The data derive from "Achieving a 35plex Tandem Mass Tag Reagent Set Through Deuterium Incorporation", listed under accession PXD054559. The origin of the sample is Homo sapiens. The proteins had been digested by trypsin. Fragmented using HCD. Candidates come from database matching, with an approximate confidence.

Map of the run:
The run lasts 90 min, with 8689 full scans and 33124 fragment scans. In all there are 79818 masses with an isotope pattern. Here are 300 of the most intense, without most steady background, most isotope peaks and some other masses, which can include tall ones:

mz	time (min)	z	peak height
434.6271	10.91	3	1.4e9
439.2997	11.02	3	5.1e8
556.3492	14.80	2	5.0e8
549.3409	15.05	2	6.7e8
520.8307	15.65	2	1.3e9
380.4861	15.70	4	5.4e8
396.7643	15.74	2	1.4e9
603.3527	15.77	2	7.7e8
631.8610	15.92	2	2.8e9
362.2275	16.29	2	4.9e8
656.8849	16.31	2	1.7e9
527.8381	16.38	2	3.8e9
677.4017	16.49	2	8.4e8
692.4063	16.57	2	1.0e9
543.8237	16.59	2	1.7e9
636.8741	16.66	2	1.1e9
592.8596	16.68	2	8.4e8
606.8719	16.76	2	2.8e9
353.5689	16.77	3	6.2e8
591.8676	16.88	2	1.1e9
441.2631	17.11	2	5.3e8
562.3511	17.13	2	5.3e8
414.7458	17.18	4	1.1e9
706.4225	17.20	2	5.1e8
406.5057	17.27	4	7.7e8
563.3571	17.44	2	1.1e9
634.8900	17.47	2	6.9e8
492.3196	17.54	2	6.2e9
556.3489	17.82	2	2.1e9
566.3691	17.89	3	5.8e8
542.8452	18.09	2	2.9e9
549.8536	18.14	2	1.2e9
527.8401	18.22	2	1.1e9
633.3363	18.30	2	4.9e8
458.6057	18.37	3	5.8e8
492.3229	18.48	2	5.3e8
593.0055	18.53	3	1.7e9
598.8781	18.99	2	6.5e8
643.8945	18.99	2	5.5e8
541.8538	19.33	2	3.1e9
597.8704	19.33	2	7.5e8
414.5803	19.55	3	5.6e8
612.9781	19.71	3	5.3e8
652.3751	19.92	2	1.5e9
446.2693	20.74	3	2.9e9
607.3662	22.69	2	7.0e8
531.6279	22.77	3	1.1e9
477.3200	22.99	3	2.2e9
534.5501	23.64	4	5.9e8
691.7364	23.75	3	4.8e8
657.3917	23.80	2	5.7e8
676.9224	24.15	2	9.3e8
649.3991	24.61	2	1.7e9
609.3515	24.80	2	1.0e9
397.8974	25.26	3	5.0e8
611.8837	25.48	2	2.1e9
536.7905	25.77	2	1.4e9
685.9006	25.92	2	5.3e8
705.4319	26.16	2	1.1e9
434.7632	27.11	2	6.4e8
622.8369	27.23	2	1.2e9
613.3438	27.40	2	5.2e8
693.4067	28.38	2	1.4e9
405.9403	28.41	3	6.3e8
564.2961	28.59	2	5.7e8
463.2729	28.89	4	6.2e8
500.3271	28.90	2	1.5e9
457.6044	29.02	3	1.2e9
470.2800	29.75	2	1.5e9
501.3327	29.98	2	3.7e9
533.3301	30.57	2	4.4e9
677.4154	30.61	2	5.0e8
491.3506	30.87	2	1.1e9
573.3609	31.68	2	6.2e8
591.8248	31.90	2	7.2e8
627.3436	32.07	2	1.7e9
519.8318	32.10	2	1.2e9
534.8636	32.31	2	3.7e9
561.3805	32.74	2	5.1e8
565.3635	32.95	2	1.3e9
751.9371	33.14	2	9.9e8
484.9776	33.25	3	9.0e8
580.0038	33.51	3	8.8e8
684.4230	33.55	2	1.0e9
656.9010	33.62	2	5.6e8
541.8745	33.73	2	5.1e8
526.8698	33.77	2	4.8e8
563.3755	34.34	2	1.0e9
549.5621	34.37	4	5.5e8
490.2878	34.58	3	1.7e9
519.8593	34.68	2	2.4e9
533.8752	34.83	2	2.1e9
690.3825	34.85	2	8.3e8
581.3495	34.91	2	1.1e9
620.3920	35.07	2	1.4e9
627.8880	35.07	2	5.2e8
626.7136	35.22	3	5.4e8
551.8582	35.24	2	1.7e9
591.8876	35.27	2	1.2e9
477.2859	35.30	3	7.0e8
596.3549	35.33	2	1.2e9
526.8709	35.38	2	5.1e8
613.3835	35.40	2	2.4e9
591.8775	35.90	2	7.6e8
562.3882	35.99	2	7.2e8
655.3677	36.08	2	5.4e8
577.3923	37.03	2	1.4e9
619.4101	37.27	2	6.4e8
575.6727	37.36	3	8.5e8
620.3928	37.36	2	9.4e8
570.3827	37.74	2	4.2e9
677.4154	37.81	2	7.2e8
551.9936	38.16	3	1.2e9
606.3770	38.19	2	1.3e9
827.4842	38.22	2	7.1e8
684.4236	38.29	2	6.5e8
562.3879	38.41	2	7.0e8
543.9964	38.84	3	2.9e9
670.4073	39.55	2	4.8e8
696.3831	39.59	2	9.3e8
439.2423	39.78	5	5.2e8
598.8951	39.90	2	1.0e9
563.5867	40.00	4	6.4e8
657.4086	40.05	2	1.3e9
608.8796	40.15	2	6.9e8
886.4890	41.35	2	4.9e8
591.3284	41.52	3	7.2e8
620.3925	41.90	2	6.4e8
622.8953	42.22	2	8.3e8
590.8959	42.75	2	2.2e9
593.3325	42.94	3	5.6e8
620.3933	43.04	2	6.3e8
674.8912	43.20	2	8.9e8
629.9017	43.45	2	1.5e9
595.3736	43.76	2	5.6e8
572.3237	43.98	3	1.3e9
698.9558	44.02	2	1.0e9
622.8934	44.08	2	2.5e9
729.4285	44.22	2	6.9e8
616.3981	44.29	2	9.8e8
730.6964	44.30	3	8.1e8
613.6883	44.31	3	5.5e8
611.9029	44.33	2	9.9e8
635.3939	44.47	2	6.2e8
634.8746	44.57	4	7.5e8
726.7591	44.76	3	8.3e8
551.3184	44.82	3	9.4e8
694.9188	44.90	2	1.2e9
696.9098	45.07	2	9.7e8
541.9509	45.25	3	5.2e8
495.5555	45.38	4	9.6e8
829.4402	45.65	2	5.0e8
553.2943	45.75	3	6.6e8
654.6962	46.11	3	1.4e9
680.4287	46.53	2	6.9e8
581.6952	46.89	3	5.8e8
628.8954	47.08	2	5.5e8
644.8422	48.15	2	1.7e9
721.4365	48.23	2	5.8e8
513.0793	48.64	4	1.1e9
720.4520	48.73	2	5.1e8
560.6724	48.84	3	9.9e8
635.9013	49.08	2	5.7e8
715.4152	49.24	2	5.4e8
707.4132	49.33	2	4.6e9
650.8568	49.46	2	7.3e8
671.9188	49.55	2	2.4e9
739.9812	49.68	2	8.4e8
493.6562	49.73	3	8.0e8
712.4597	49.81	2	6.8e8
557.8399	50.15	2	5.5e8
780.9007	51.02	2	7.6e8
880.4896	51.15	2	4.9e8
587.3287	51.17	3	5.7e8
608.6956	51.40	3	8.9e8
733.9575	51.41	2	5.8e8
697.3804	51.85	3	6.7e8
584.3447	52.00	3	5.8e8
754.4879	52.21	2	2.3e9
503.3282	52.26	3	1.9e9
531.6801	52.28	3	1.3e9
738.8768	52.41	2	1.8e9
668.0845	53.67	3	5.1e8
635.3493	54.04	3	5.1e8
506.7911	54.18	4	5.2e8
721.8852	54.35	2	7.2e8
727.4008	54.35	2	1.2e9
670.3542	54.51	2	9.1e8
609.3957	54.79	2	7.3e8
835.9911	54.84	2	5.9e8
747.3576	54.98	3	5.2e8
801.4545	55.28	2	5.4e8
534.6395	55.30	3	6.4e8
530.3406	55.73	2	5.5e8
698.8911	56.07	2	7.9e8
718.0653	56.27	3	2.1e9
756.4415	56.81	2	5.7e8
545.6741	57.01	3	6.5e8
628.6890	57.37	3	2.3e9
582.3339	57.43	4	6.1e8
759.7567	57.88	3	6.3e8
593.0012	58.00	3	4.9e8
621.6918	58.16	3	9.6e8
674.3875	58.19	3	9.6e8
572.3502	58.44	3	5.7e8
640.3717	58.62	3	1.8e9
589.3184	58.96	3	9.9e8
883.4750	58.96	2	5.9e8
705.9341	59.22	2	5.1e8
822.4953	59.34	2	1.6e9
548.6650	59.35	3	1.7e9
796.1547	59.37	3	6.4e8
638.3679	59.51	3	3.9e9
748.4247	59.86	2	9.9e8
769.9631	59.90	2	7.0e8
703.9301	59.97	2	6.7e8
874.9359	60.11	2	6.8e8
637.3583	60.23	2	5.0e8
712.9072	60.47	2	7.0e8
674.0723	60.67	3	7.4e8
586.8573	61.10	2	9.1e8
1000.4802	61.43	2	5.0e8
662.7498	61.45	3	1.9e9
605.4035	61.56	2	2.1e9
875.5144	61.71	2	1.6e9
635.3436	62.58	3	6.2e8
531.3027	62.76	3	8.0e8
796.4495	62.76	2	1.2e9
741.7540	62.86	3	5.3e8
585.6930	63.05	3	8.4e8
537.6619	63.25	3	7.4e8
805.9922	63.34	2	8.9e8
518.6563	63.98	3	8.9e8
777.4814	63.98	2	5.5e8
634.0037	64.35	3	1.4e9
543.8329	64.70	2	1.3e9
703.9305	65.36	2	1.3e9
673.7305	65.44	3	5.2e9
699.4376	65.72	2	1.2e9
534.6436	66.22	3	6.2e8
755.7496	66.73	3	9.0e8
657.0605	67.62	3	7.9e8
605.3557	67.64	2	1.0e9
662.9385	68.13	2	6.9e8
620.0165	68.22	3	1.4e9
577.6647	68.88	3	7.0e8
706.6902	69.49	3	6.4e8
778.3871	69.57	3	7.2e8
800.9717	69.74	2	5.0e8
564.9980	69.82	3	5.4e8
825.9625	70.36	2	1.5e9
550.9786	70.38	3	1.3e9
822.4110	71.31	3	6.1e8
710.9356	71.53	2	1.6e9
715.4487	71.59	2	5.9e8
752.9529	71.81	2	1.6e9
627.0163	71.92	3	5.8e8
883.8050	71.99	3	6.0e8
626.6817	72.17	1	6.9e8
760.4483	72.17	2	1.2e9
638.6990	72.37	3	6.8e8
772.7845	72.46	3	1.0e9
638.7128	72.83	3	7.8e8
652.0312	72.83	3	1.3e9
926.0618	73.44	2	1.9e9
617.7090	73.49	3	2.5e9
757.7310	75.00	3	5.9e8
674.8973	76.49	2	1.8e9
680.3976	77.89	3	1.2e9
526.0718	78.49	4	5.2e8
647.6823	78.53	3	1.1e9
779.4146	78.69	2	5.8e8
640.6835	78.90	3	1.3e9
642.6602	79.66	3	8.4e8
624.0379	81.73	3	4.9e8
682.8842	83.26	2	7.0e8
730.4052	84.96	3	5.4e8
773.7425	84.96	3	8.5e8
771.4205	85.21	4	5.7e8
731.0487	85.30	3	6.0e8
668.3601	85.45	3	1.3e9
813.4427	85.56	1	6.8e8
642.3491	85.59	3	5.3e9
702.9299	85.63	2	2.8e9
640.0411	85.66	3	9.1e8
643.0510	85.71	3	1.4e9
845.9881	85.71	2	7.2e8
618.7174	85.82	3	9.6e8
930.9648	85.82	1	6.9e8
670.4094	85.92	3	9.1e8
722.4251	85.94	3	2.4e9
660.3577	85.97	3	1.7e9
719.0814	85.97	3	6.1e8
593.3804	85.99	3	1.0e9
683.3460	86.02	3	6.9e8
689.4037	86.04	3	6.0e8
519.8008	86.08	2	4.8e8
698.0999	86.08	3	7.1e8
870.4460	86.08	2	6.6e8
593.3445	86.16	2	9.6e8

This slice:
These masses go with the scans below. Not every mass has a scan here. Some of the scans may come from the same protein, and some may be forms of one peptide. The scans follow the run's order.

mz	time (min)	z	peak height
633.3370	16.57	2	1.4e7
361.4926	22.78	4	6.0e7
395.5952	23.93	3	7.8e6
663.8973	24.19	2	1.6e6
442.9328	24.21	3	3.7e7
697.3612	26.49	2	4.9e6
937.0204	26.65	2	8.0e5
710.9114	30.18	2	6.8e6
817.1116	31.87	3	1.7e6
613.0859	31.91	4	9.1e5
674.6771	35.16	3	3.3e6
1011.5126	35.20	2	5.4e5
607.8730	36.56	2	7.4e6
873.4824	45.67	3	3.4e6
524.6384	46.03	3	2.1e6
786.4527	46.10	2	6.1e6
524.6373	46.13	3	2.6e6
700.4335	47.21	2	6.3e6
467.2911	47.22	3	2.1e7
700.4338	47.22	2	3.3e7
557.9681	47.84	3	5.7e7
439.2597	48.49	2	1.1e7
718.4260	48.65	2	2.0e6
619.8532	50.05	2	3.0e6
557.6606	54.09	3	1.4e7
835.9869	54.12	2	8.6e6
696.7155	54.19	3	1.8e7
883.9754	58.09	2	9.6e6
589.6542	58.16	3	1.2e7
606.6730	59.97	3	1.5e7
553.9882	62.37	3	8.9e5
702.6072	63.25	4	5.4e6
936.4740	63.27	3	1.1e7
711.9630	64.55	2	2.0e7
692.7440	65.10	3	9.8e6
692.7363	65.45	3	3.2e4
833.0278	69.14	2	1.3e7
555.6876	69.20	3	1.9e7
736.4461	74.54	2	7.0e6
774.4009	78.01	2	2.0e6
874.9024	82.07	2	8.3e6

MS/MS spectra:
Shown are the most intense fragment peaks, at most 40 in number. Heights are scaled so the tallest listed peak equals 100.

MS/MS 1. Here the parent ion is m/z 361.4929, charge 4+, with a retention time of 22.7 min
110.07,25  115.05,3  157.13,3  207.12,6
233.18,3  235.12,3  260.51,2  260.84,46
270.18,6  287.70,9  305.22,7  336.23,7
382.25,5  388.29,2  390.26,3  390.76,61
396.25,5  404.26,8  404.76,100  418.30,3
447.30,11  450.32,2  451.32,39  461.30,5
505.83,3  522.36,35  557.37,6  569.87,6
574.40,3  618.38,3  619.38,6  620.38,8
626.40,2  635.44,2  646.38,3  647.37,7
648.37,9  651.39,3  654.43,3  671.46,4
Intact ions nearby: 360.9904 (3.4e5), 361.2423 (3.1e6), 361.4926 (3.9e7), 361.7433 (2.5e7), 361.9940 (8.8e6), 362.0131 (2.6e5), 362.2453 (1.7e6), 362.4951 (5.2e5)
Fragment annotation: b4^2 (404.76); y1 (451.32); y2 (522.36); imm. H (110.07); b2^2 (287.70); b3^2 (336.23); intact tag (305.22); b4^3 (270.18); int(PH-CO) (207.12); b2-NH3 (557.37); b4-NH3^2 (396.25); b5^2 (461.30); b3 (671.46); b1 (418.30); int(PH) (235.12); b2 (574.40); b3-NH3 (654.43); y3 (635.44)
Likeliest peptide: [TMTpro]-LRPHLAK[TMTpro] [very strong]

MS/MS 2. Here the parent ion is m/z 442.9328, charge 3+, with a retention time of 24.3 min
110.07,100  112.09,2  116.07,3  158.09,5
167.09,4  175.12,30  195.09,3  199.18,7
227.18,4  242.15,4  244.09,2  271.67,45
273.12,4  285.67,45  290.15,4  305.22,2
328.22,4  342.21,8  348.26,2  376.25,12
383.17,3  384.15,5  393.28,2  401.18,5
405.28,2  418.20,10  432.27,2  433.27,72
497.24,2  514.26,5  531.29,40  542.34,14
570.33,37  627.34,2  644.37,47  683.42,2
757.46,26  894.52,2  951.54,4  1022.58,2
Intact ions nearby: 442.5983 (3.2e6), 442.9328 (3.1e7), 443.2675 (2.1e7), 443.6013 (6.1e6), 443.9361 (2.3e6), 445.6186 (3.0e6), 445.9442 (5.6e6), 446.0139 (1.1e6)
Fragment annotation: imm. H (110.07); b2 (433.27); y5 (644.37); b3^2 (285.67); y4 (531.29); b3 (570.33); y1 (175.12); y6 (757.46); a3 (542.34); b1 (376.25); y3 (418.20); b4^2 (342.21); int(LI-CO) (199.18); y1-NH3 (158.09); y3-NH3 (401.18); y4-NH3 (514.26); int(LI) (227.18); y2-NH3 (273.12); int(LQ) (242.15); y8 (951.54); int(GH-CO) (167.09); y2 (290.15); int(GH) (195.09); imm. R-NH3 (112.09); y7 (894.52); int(QD) (244.09); y5-NH3 (627.34); b4 (683.42); intact tag (305.22); a1 (348.26); a2 (405.28)
Likeliest peptide: [TMTpro]-AGHLILQDR [very strong]

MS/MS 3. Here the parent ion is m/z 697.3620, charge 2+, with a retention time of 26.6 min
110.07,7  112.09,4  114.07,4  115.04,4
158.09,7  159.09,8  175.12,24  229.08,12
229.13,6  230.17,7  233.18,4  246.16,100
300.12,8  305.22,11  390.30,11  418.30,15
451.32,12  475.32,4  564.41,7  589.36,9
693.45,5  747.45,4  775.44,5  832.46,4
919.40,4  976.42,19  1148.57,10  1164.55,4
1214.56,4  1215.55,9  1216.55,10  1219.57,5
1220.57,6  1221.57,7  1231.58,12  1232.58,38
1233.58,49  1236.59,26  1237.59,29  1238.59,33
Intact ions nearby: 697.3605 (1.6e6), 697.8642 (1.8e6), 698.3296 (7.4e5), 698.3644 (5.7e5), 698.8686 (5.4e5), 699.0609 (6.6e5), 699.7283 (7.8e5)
Fragment annotation: y2 (246.16); y1 (175.12); y10 (976.42); b1 (418.30); intact tag (305.22); a1 (390.30); b9 (1148.57); b4 (589.36); imm. W (159.09); y1-NH3 (158.09); y2-NH3 (229.13); b5 (775.44); imm. R-NH3 (112.09); y9 (919.40); a5 (747.45); b6 (832.46); b2 (475.32)
Likeliest peptide: [TMTpro]-IGGGWGNSDAR [very strong]

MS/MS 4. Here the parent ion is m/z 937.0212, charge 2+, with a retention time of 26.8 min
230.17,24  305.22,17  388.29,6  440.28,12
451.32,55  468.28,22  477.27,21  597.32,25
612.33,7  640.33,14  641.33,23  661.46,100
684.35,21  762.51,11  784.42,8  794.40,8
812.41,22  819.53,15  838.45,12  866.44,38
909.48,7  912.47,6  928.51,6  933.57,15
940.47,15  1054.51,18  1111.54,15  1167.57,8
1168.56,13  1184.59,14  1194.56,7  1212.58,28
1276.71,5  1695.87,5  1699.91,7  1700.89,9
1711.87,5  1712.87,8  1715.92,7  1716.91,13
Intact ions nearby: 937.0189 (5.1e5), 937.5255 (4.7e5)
Fragment annotation: y3 (661.46); y1 (451.32); b8 (1212.58); b2 (597.32); b4 (812.41); b1 (468.28); b3 (684.35); b6 (1054.51); intact tag (305.22); y5 (819.53); b5 (940.47); b7 (1111.54); y6 (933.57); a8 (1184.59); a1 (440.28); y4 (762.51); b4-H2O (794.40); a4 (784.42); parent-NH3^2 (928.51); a5 (912.47); y9 (1276.71)
Likeliest peptide: [TMTpro]-YESQQNGTPLK[TMTpro] [very strong]

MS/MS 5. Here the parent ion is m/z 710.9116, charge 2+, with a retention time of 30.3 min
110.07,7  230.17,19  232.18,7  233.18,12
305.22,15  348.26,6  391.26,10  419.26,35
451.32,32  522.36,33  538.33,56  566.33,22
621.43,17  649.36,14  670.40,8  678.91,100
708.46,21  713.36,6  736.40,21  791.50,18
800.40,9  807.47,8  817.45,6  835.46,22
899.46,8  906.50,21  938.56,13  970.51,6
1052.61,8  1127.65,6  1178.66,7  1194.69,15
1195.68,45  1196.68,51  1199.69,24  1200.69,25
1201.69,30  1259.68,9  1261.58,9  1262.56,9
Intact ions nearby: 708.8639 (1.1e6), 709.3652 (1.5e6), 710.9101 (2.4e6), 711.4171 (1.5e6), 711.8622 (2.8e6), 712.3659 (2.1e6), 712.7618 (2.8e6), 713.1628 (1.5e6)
Fragment annotation: parent-CH4SO^2 (678.91); a2 (538.33); b1 (419.26); y2 (522.36); y1 (451.32); b2 (566.33); b5-CH4SO (835.46); b4-CH4SO (736.40); y4 (708.46); b6-CH4SO (906.50); y5-CH4SO (791.50); y3 (621.43); intact tag (305.22); b3-CH4SO (649.36); y6-CH4SO (938.56); a1 (391.26); b4 (800.40); b5 (899.46); b3 (713.36); b6 (970.51)
Likeliest peptide: [TMTpro]-NFM[Oxidation]SVAK[TMTpro] [very strong]

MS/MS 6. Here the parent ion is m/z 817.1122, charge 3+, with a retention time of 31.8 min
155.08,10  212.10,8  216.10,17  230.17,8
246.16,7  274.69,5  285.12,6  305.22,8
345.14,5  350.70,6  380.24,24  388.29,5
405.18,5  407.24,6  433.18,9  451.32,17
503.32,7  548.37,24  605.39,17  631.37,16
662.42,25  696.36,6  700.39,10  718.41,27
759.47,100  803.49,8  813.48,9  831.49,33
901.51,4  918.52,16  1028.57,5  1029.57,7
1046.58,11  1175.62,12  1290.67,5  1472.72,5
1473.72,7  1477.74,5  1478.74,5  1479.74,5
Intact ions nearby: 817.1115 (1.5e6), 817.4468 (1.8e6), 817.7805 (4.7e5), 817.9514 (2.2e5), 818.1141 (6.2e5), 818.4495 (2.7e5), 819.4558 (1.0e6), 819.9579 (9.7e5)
Fragment annotation: y5 (759.47); b5 (831.49); b4 (718.41); y4 (662.42); y5^2 (380.24); y2 (548.37); y3 (605.39); int(QS) (216.10); y1 (451.32); b3 (631.37); b6 (918.52); b8 (1175.62); b7 (1046.58); int(PG) (155.08); b4-H2O (700.39); b5-H2O (813.48); intact tag (305.22); a5 (803.49); int(PGG) (212.10); b2 (503.32); y2^2 (274.69); b7-H2O (1028.57); int(SQE) (345.14)
Likeliest peptide: [TMTpro]-PTQSISQENTNSVPGGPK[TMTpro] [very strong]

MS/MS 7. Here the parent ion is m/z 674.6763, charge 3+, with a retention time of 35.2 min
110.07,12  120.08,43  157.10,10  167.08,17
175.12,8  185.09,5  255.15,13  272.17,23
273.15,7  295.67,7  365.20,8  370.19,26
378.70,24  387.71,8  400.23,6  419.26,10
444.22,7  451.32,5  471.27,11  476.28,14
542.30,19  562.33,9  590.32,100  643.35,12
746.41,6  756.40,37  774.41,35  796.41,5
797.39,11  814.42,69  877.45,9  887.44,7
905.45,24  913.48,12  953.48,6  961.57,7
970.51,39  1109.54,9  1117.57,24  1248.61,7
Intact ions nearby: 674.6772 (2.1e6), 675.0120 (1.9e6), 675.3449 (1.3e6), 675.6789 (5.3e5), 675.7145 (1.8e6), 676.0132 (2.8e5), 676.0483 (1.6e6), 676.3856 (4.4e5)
Fragment annotation: b3 (590.32); y8 (814.42); imm. F (120.08); y10 (970.51); b5-H2O (756.40); b5 (774.41); y11 (1117.57); b6 (905.45); y2 (272.17); y5 (542.30); int(PS-H2O) (167.08); b2 (476.28); y2-NH3 (255.15); y9 (913.48); y6 (643.35); y4 (471.27); y8-NH3 (797.39); b1 (419.26); int(GV) (157.10); b8 (1109.54); a3 (562.33); a6 (877.45); y1 (175.12); b6-H2O (887.44); y12 (1248.61); y10-NH3 (953.48); a5 (746.41); y3 (400.23); int(PS) (185.09); y8-H2O (796.41)
Likeliest peptide: [TMTpro]-NGNPSMFGVGNTAAQPR [very strong]

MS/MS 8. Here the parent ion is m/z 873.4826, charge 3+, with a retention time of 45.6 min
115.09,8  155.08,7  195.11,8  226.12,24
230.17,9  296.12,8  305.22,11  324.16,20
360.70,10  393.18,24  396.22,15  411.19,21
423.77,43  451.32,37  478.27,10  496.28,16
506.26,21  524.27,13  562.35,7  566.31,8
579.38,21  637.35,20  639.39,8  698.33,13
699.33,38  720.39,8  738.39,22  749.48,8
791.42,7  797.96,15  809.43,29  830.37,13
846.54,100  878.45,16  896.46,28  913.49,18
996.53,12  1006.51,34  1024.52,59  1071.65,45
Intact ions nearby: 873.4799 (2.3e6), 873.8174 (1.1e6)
Fragment annotation: y5 (846.54); b8 (1024.52); y7 (1071.65); y5^2 (423.77); y1 (451.32); b8-H2O (1006.51); b6 (809.43); b7 (896.46); int(QP) (226.12); b5 (738.39); y2 (579.38); int(PPES) (411.19); int(PPE) (324.16); b4 (637.35); b7-H2O (878.45); y12^2 (797.96); int(PPESL) (524.27); a8 (996.53); intact tag (305.22); y4 (749.48); b3 (566.31); b5-H2O (720.39); int(PP) (195.11); y2-NH3 (562.35); b6-H2O (791.42); int(PG) (155.08)
Likeliest peptide: [TMTpro]-SSSATASQPPESLPQPGLQK[TMTpro] [very strong]

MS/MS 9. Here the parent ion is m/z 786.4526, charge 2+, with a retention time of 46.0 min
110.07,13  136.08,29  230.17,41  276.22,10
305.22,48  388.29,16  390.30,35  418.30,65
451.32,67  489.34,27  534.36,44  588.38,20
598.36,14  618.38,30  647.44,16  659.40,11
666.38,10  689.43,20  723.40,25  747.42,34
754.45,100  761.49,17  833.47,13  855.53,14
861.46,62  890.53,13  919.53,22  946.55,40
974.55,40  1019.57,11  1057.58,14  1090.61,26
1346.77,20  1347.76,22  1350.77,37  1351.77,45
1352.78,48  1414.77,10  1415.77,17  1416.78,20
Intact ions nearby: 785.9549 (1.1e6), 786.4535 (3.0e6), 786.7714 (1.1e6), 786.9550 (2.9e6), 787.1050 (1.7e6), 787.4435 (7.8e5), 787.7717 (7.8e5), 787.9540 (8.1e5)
Fragment annotation: parent-CH4SO^2 (754.45); y1 (451.32); b1 (418.30); b5 (861.46); intact tag (305.22); y2-CH4SO (534.36); a6 (946.55); b6 (974.55); a1 (390.30); b4 (747.42); b3 (618.38); b2 (489.34); y7-CH4SO (1090.61); y4-CH4SO (761.49); y3-CH4SO (647.44); y2 (598.36); b7-CH4SO (1057.58); a5 (833.47); y5-CH4SO (890.53); y6-CH4SO (1019.57)
Likeliest peptide: [TMTpro]-IAEENIM[Oxidation]K[TMTpro] [very strong]

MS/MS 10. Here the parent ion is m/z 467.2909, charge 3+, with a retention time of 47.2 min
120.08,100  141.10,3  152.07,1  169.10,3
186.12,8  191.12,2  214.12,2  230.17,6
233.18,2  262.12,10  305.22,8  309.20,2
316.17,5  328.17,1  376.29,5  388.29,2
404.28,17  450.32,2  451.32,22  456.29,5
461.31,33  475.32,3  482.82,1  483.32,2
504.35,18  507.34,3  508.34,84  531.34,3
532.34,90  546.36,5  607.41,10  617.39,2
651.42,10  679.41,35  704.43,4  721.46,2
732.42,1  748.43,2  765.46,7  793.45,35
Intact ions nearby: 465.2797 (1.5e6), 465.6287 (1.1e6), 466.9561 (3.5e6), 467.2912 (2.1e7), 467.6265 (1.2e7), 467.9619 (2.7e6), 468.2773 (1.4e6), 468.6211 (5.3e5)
Fragment annotation: imm. F (120.08); b3 (532.34); y2 (508.34); b4 (679.41); b5 (793.45); b2 (461.31); y1 (451.32); a3 (504.35); b1 (404.28); int(FN) (262.12); y3 (607.41); a4 (651.42); intact tag (305.22); int(NV-CO) (186.12); a5 (765.46); a1 (376.29); y4-NH3 (704.43); y4 (721.46); int(NV) (214.12)
Likeliest peptide: [TMTpro]-VGAFNVGK[TMTpro] [very strong]

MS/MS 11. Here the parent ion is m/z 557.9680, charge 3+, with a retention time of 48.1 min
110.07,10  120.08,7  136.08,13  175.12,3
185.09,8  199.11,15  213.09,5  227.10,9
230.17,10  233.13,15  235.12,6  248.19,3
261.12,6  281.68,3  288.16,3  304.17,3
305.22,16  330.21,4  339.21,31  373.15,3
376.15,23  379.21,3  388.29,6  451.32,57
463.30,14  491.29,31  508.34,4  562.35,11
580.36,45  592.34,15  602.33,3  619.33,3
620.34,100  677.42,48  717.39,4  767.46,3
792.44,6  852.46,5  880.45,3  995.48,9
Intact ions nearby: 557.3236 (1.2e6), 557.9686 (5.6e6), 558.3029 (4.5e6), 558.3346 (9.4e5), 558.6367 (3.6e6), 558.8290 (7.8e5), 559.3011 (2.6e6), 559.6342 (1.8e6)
Fragment annotation: b2 (620.34); y1 (451.32); y3 (677.42); y2 (580.36); b1 (491.29); y3^2 (339.21); int(PYD) (376.15); intact tag (305.22); int(EP-CO) (199.11); int(PY-CO) (233.13); a2 (592.34); a1 (463.30); imm. Y (136.08); y2-H2O (562.35); b5 (995.48); int(EP) (227.10); int(DP-CO) (185.09); int(PY) (261.12); y4 (792.44); a4 (852.46); int(DP) (213.09); b3 (717.39); y3-H2O^2 (330.21); b4 (880.45); y2-H2O^2 (281.68); b2-H2O (602.33)
Likeliest peptide: [TMTpro]-WEPYDPEK[TMTpro] [very strong]

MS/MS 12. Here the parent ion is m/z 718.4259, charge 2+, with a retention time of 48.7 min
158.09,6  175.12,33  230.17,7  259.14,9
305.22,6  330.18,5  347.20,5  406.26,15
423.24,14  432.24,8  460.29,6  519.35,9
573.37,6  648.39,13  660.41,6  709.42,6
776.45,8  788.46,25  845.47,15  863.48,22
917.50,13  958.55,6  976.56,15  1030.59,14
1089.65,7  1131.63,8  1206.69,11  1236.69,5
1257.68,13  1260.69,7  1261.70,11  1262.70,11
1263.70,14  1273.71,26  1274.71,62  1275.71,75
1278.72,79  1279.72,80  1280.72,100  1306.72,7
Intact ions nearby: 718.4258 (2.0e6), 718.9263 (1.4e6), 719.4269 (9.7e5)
Fragment annotation: y1 (175.12); y7 (788.46); b5 (863.48); b5-H2O (845.47); b1 (406.26); b6 (976.56); y9 (1030.59); b3 (648.39); y8 (917.50); b2 (519.35); y2-NH3 (259.14); b4 (776.45); b7 (1089.65); y6 (660.41); y5 (573.37); y4 (460.29); intact tag (305.22); b6-H2O (958.55); parent-H2O^2 (709.42); y1-NH3 (158.09); y3 (347.20); y3-NH3 (330.18)
Likeliest peptide: [TMTpro]-TIEQSLLATR [very strong]

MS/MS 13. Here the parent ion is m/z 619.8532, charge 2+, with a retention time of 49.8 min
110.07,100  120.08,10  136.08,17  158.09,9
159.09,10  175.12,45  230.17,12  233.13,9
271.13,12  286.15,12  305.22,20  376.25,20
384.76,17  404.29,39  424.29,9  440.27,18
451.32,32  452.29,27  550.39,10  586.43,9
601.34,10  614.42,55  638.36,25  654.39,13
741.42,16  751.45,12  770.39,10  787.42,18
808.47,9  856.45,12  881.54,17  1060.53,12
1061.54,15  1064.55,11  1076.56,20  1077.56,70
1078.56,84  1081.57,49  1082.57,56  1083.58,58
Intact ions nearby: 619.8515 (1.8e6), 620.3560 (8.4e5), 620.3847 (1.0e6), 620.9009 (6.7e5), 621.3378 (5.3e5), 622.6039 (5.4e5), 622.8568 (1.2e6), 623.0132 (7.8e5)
Fragment annotation: y1 (175.12); b1 (452.29); b2 (638.36); intact tag (305.22); y6 (787.42); b3 (751.45); y2-NH3 (286.15); imm. W (159.09); imm. F (120.08); y6-NH3 (770.39); y5 (601.34); y1-NH3 (158.09); a1 (424.29); b4 (808.47)
Likeliest peptide: [TMTpro]-FWLGQQR [very strong]

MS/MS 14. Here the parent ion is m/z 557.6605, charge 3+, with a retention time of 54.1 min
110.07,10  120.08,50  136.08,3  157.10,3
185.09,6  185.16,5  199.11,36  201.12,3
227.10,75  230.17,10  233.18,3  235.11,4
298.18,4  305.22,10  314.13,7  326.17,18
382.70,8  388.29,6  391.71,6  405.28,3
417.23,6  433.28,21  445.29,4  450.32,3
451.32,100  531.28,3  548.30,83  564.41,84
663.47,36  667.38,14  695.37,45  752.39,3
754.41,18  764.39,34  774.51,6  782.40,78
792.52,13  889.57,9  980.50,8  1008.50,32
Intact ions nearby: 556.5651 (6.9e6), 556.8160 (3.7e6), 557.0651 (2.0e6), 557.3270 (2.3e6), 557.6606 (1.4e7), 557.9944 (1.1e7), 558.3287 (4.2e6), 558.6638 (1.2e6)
Fragment annotation: y1 (451.32); y2 (564.41); b2 (548.30); b4 (782.40); int(PE) (227.10); imm. F (120.08); b3 (695.37); y3 (663.47); int(PE-CO) (199.11); b4-H2O (764.39); b6 (1008.50); b1 (433.28); int(PEV) (326.17); a4 (754.41); a3 (667.38); y4 (792.52); intact tag (305.22); y5 (889.57); a6 (980.50); int(SPE) (314.13); int(SP) (185.09); y4-H2O (774.51); int(FS) (235.11); y5^2 (445.29); a1 (405.28); int(SP-CO) (157.10); b2-NH3 (531.28)
Likeliest peptide: [TMTpro]-QDFSPEVLK[TMTpro] [very strong]

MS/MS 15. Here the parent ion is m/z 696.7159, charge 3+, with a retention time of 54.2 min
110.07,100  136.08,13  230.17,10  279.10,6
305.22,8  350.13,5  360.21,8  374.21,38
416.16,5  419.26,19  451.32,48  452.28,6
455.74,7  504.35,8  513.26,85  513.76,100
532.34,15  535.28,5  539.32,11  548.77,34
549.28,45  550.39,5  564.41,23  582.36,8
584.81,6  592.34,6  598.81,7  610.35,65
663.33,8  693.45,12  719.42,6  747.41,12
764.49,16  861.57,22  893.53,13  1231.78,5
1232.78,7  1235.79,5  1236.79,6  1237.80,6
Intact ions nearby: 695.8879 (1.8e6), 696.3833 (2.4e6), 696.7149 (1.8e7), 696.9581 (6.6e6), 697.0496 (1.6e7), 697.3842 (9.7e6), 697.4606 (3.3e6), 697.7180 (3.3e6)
Fragment annotation: b6^2 13C (513.76); imm. H (110.07); b6^2 (513.26); b3 (610.35); y1 (451.32); b7^2 13C (549.28); b4^2 (374.21); b7^2 (548.77); y2 (564.41); y4 (764.49); imm. Y (136.08); y5 (893.53); b4 (747.41); y3 (693.45); b2 (539.32); intact tag (305.22); a3 (582.36); b5^2 (455.74); int(YD) (279.10); a4 (719.42); b1 (452.28); b3-H2O (592.34); int(HYD) (416.16); int(YDA) (350.13)
Likeliest peptide: [TMTpro]-FSAHYDAVEAELK[TMTpro] [very strong]

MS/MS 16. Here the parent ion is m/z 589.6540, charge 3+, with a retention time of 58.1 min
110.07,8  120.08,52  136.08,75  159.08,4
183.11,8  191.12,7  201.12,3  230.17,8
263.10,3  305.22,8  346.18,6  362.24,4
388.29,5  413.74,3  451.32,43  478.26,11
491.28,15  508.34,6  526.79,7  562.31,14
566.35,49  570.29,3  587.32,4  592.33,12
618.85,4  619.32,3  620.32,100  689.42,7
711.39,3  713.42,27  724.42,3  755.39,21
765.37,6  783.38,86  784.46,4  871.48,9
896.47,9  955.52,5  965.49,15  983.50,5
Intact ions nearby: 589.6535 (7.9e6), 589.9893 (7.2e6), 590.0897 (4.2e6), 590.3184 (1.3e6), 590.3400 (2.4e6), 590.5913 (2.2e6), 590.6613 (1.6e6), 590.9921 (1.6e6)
Fragment annotation: b3 (620.32); b4 (783.38); imm. Y (136.08); imm. F (120.08); y2 (566.35); y1 (451.32); y3 (713.42); a4 (755.39); b6-H2O (965.49); b2 (491.28); a3 (592.33); b5 (896.47); y5 (871.48); intact tag (305.22); int(LS-H2O) (183.11); b4-H2O (765.37); b6 (983.50); y4 (784.46); b1 (362.24); int(SA) (159.08); int(FD) (263.10); int(LS) (201.12)
Likeliest peptide: [TMTpro]-GEEYLSAFDK[TMTpro] [very strong]

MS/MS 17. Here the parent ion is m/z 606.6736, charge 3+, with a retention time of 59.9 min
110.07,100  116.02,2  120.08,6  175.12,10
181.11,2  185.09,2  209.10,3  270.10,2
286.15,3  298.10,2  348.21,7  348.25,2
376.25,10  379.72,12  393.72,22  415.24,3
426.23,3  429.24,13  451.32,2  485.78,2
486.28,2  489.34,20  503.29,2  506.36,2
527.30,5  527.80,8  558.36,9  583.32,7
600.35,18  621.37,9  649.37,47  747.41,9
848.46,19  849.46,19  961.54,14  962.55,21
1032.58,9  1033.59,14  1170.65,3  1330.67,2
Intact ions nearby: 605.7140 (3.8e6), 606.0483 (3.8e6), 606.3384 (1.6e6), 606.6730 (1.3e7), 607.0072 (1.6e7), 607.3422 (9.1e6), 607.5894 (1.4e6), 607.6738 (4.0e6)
Fragment annotation: imm. H (110.07); b3 (649.37); b4^2 (393.72); b2 (489.34); y7 13C (849.46); y7 (848.46); y5 (600.35); y8 (961.54); b5^2 (429.24); y1 (175.12); b1 (376.25); y9 (1032.58); y6 (747.41); a3 (621.37); y5-NH3 (583.32); imm. F (120.08); b7-H2O^2 (527.30); int(HA) (209.10); y2-NH3 (286.15); int(PSLQ) (426.23); y4 (503.29); int(HA-CO) (181.11); b6^2 13C (486.28); b6^2 (485.78); int(C[Carbamidomethyl]H) (298.10); int(PS) (185.09); a1 (348.25); int(C[Carbamidomethyl]H-CO) (270.10)
Likeliest peptide: [TMTpro]-ALC[Carbamidomethyl]HALTFPSLQR [very strong]

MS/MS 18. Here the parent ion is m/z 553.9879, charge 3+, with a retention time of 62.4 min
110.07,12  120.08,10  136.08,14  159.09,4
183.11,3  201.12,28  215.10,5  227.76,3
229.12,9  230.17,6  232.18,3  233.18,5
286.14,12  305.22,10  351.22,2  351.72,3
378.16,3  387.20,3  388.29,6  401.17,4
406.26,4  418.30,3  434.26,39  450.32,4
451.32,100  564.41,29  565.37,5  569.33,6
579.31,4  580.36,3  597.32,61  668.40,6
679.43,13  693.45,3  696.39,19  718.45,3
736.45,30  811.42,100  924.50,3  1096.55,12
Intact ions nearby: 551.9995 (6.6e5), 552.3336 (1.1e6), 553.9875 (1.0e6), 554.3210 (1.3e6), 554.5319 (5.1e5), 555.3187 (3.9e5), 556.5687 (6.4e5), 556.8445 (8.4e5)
Fragment annotation: b4 (811.42); y1 (451.32); b2 (597.32); b1 (434.26); y4 (736.45); y2 (564.41); int(DL-CO) (201.12); b3 (696.39); imm. Y (136.08); y3 (679.43); int(DLG) (286.14); b7 (1096.55); intact tag (305.22); int(DL) (229.12); a2 (569.33); a3 (668.40); int(VD) (215.10); b2-H2O (579.31); int(DLGD) (401.17); a1 (406.26); b5 (924.50); y4-H2O (718.45); int(YVD) (378.16)
Likeliest peptide: [TMTpro]-EYVDLGDLK[TMTpro] [very strong]

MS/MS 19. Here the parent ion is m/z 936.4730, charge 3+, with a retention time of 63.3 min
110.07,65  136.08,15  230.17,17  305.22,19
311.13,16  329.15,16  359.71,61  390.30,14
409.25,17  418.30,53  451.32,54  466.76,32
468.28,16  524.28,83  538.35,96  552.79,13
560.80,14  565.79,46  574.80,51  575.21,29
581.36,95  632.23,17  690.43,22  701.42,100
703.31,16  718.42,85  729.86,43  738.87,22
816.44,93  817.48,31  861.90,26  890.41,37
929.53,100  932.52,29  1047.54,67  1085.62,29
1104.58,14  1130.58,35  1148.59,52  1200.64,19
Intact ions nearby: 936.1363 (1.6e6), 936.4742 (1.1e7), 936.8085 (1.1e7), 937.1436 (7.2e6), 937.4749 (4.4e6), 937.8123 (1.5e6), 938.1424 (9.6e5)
Fragment annotation: y5 (929.53); y3 (701.42); y2 (538.35); b2 (581.36); y4 (816.44); b3 (718.42); b6^2 (524.28); b6 (1047.54); imm. H (110.07); b3^2 (359.71); y1 (451.32); b1 (418.30); b7 (1148.59); b7^2 (574.80); b7-H2O^2 (565.79); b11-H2O^2 (729.86); b14^2 (890.41); b7-H2O (1130.58); b5^2 (466.76); b4 (817.48); int(PSGSMD) (575.21); b5 (932.52); y7 (1085.62); b13^2 (861.90); b11^2 (738.87); a3 (690.43); intact tag (305.22); y8 (1200.64); b4^2 (409.25); int(PSGS) (329.15); imm. Y (136.08); a1 (390.30)
Likeliest peptide: [TMTpro]-IYHVDDTPSGSMDGVLDYSK[TMTpro] [very strong]

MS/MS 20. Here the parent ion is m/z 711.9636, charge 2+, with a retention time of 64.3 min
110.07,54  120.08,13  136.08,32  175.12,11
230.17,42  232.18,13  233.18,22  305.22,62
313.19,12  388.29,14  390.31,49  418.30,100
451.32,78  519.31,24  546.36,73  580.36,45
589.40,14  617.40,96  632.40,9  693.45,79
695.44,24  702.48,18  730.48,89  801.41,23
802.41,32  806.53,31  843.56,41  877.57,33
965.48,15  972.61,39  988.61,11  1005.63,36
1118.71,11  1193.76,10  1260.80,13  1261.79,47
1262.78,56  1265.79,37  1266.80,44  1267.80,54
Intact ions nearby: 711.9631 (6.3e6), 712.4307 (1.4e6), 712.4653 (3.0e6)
Fragment annotation: b1 (418.30); b3 (617.40); b4 (730.48); y3 (693.45); y1 (451.32); b2 (546.36); intact tag (305.22); a1 (390.31); y2 (580.36); b5 (843.56); b6 (972.61); y6 (1005.63); y5 (877.57); y4 (806.53); a4 (702.48); a3 (589.40); int(QAL) (313.19); y6-NH3 (988.61)
Likeliest peptide: [TMTpro]-LQALLEK[TMTpro] [strong]; [TMTpro]-IQAILEK[TMTpro] [very weak]
I/L variants: identical fragment masses.

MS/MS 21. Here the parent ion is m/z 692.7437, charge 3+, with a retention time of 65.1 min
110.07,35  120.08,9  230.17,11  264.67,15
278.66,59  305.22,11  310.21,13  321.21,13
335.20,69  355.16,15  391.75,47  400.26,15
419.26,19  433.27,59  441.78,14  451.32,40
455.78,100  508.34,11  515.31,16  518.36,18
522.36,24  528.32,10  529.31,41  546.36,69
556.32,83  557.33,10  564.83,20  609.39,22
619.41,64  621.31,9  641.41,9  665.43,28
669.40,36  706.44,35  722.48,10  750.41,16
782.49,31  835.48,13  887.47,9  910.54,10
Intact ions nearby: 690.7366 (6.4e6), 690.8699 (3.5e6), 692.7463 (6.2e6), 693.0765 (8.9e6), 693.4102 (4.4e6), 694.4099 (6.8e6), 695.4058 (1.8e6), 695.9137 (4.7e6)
Fragment annotation: b5^2 (455.78); b2 (556.32); b3^2 (335.20); y3 (619.41); b2^2 (278.66); b4^2 (391.75); b6^2 (529.31); y1 (451.32); b3 (669.40); imm. H (110.07); y4 (706.44); b4 (782.49); y2 (522.36); b7^2 (564.83); b1 (419.26); y3^2 (310.21); y5 (835.48); intact tag (305.22); b5 (910.54); a2 (528.32); imm. F (120.08); a3 (641.41)
Likeliest peptide: [TMTpro]-NHLLQFALESPAK[TMTpro] [very strong]

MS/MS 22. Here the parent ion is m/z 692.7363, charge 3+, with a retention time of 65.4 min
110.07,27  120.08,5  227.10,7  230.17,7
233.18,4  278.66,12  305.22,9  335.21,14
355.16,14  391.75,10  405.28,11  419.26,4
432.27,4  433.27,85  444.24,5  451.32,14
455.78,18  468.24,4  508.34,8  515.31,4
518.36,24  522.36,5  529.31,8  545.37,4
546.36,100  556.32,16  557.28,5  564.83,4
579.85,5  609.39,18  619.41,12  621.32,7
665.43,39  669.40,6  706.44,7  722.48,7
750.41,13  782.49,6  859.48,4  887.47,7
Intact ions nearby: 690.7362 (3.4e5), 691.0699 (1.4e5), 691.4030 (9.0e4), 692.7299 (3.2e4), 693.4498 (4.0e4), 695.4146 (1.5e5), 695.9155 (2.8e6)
The same precursor as scan 21 and at about the same time. The peaks in common include scan 21's b4^2, b5^2, b6^2, b7^2, y1, y2, y3 and y4.
Fragment annotation: imm. H (110.07); b5^2 (455.78); b2 (556.32); b3^2 (335.21); y1 (451.32); b2^2 (278.66); y3 (619.41); b4^2 (391.75); intact tag (305.22); b6^2 (529.31); y4 (706.44); b3 (669.40); b4 (782.49); imm. F (120.08); y2 (522.36); b7^2 (564.83); b1 (419.26)
Likeliest peptide: [TMTpro]-NHLLQFALESPAK[TMTpro] [strong]

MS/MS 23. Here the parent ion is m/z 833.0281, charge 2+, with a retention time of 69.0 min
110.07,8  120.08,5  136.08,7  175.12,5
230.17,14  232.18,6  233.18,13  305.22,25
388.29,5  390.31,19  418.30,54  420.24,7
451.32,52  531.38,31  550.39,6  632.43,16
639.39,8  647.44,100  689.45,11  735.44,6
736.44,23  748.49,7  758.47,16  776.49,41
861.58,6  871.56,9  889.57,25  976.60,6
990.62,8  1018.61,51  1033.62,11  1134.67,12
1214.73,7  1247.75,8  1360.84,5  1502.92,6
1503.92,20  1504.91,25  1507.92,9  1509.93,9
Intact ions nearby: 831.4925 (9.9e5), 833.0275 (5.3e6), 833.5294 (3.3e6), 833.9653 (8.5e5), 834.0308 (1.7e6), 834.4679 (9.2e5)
Fragment annotation: y3 (647.44); b1 (418.30); y1 (451.32); b7 (1018.61); b5 (776.49); b2 (531.38); intact tag (305.22); b6 (889.57); a1 (390.31); b5-H2O (758.47); b3 (632.43); y8 (1134.67); b4 (689.45); y7 (1033.62); b6-H2O (871.56); y9 (1247.75); a7 (990.62); a5 (748.49); b9 (1214.73); y6 (976.60); a6 (861.58); y2 (550.39)
Likeliest peptide: [TMTpro]-LLTGSLEPVK[TMTpro] [very strong]

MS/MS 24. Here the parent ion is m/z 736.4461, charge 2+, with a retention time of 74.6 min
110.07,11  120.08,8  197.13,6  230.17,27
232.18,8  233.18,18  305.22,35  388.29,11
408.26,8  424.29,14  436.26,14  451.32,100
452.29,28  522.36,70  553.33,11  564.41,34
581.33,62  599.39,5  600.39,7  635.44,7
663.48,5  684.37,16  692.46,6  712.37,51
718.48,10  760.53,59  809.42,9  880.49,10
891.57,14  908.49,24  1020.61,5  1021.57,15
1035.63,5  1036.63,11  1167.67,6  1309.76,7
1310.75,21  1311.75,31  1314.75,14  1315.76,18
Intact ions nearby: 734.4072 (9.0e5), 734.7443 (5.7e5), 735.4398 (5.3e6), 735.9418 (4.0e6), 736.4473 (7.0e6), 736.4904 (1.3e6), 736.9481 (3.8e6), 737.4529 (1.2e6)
Fragment annotation: y1 (451.32); b2 (581.33); y4 (760.53); b3 (712.37); intact tag (305.22); y2 (564.41); b1 (452.29); b5 (908.49); a3 (684.37); b6 (1021.57); a1 (424.29); y5 (891.57); a2 (553.33); a5 (880.49); b4 (809.42); imm. F (120.08); int(PV) (197.13); y6 (1020.61); y3 (663.48)
Likeliest peptide: [TMTpro]-FEMPVLK[TMTpro] [very strong]

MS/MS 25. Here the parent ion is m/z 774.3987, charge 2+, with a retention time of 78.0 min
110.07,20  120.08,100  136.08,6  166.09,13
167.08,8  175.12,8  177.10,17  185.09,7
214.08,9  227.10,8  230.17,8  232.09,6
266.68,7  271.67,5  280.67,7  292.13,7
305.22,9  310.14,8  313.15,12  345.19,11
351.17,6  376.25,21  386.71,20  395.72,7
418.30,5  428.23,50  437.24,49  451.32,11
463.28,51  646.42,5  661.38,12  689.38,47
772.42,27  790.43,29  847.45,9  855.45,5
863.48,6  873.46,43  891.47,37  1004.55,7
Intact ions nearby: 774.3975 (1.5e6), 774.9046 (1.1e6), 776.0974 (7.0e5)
Fragment annotation: imm. F (120.08); b2 (463.28); b4 (689.38); b6-H2O (873.46); b6 (891.47); b5 (790.43); b5-H2O (772.42); b1 (376.25); y1 (166.09); a4 (661.38); y2 (313.15); int(SSG-H2O) (214.08); intact tag (305.22); int(SP-H2O) (167.08); int(PE) (227.10); int(SP) (185.09); b7 (1004.55); int(SGF) (292.13); a6 (863.48); int(SSG) (232.09)
Likeliest peptide: [TMTpro]-ASPETTLSSGFF [very strong]

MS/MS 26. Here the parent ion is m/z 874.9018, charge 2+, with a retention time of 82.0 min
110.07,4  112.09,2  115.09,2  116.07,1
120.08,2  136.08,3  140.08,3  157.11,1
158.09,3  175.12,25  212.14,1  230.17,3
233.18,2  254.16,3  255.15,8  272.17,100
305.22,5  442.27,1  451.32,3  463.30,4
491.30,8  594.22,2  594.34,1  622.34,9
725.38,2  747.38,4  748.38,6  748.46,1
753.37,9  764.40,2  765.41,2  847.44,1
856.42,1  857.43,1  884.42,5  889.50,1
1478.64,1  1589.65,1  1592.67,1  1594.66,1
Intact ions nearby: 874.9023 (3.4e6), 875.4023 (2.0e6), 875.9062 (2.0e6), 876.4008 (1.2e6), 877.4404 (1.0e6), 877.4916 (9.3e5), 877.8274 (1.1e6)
Fragment annotation: y2 (272.17); y1 (175.12); b3 (753.37); b2 (622.34); y2-NH3 (255.15); b1 (491.30); intact tag (305.22); b4 (884.42); a1 (463.30); y2-H2O (254.16); imm. Y (136.08); y1-NH3 (158.09); int(PSYMD) (594.22); imm. R-NH3 (112.09); a3 (725.38); y1-H2O (157.11); a4 13C (857.43); a4 (856.42); a2 (594.34)
Likeliest peptide: [TMTpro]-WMMMPSYMDPR [very strong]

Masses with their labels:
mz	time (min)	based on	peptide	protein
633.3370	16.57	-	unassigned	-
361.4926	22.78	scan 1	[TMTpro]-LRPHLAK[TMTpro]	NSUN5
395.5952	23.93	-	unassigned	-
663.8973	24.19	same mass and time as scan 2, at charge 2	[TMTpro]-AGHLILQDR	NSUN5 (or a close relative)
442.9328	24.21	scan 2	[TMTpro]-AGHLILQDR	NSUN5 (or a close relative)
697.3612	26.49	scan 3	[TMTpro]-IGGGWGNSDAR	TNRC6A
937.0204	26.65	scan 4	[TMTpro]-YESQQNGTPLK[TMTpro]	PRRC2B
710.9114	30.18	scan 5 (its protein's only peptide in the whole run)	[TMTpro]-NFM[Oxidation]SVAK[TMTpro]	MOB1A (or a close relative) (rests on one peptide)
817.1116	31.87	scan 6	[TMTpro]-PTQSISQENTNSVPGGPK[TMTpro]	PRRC2B
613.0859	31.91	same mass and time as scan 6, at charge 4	[TMTpro]-PTQSISQENTNSVPGGPK[TMTpro]	PRRC2B
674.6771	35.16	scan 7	[TMTpro]-NGNPSMFGVGNTAAQPR	TNRC6A
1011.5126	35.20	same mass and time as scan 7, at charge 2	[TMTpro]-NGNPSMFGVGNTAAQPR	TNRC6A
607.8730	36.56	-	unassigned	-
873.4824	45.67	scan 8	[TMTpro]-SSSATASQPPESLPQPGLQK[TMTpro]	PRRC2B
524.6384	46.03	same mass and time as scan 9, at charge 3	[TMTpro]-IAEENIM[Oxidation]K[TMTpro]	FAM50A
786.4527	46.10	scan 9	[TMTpro]-IAEENIM[Oxidation]K[TMTpro]	FAM50A
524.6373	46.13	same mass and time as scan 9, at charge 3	[TMTpro]-IAEENIM[Oxidation]K[TMTpro]	FAM50A
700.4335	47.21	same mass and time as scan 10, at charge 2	[TMTpro]-VGAFNVGK[TMTpro]	RAB3GAP2
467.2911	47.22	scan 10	[TMTpro]-VGAFNVGK[TMTpro]	RAB3GAP2
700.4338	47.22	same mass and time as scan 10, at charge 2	[TMTpro]-VGAFNVGK[TMTpro]	RAB3GAP2
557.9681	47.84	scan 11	[TMTpro]-WEPYDPEK[TMTpro]	FAM50A
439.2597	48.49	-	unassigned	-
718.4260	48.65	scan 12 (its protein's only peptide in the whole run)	[TMTpro]-TIEQSLLATR	ABTB3 (rests on one peptide)
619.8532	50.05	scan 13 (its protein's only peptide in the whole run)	[TMTpro]-FWLGQQR	MED14 (rests on one peptide)
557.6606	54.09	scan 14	[TMTpro]-QDFSPEVLK[TMTpro]	RAB3GAP2
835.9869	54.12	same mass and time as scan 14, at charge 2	[TMTpro]-QDFSPEVLK[TMTpro]	RAB3GAP2
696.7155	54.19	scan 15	[TMTpro]-FSAHYDAVEAELK[TMTpro]	FAM50A (or a close relative)
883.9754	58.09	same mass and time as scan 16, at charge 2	[TMTpro]-GEEYLSAFDK[TMTpro]	PRRC2B
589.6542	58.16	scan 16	[TMTpro]-GEEYLSAFDK[TMTpro]	PRRC2B
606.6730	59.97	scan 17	[TMTpro]-ALC[Carbamidomethyl]HALTFPSLQR	NSUN5 (or a close relative)
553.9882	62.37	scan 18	[TMTpro]-EYVDLGDLK[TMTpro]	PTK7
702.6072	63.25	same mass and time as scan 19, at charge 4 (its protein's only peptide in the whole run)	[TMTpro]-IYHVDDTPSGSMDGVLDYSK[TMTpro]	WDR35 (rests on one peptide)
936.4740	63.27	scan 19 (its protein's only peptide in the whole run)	[TMTpro]-IYHVDDTPSGSMDGVLDYSK[TMTpro]	WDR35 (rests on one peptide)
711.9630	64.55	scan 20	[TMTpro]-LQALLEK[TMTpro]	RAB3GAP2 (or a close relative)
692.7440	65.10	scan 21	[TMTpro]-NHLLQFALESPAK[TMTpro]	RAD18
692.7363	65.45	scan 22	[TMTpro]-NHLLQFALESPAK[TMTpro]	RAD18
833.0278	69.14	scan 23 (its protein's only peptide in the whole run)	[TMTpro]-LLTGSLEPVK[TMTpro]	MTERF3 (rests on one peptide)
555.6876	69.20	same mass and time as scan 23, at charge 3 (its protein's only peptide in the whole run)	[TMTpro]-LLTGSLEPVK[TMTpro]	MTERF3 (rests on one peptide)
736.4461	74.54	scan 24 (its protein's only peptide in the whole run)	[TMTpro]-FEMPVLK[TMTpro]	RASSF2 (rests on one peptide)
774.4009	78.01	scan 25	[TMTpro]-ASPETTLSSGFF	NSUN5
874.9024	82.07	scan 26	[TMTpro]-WMMMPSYMDPR	PRRC2B

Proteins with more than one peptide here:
- Scans 1, 2, 17 and 25: 4 peptides of 28S rRNA (cytosine-C(5))-methyltransferase (NSUN5, Q96P11). These scans cover residues 66-72, 205-213, 341-353 and 407-418 of its 429 residues. 2 of the peptides could also come from a close relative.
- Scans 3 and 7: 2 peptides of Trinucleotide repeat-containing gene 6A protein (TNRC6A, Q8NDV7). These scans cover residues 1329-1345 and 1754-1764 of its 1962 residues.
- Scans 4, 6, 8, 16 and 26: 5 peptides of Protein PRRC2B (PRRC2B, Q5JSZ5). These scans cover residues 98-117, 125-142, 674-684, 801-810 and 1456-1466 of its 2229 residues.
- Scans 9, 11 and 15: 3 peptides of Protein FAM50A (FAM50A, Q14320). These scans cover residues 35-42, 49-61 and 324-331 of its 339 residues. 1 of the peptides could also come from a close relative.
- Scans 10, 14 and 20: 3 peptides of Rab3 GTPase-activating protein non-catalytic subunit (RAB3GAP2, Q9H2M9). These scans cover residues 486-493, 682-688 and 949-957 of its 1393 residues. 1 of the peptides could also come from a close relative.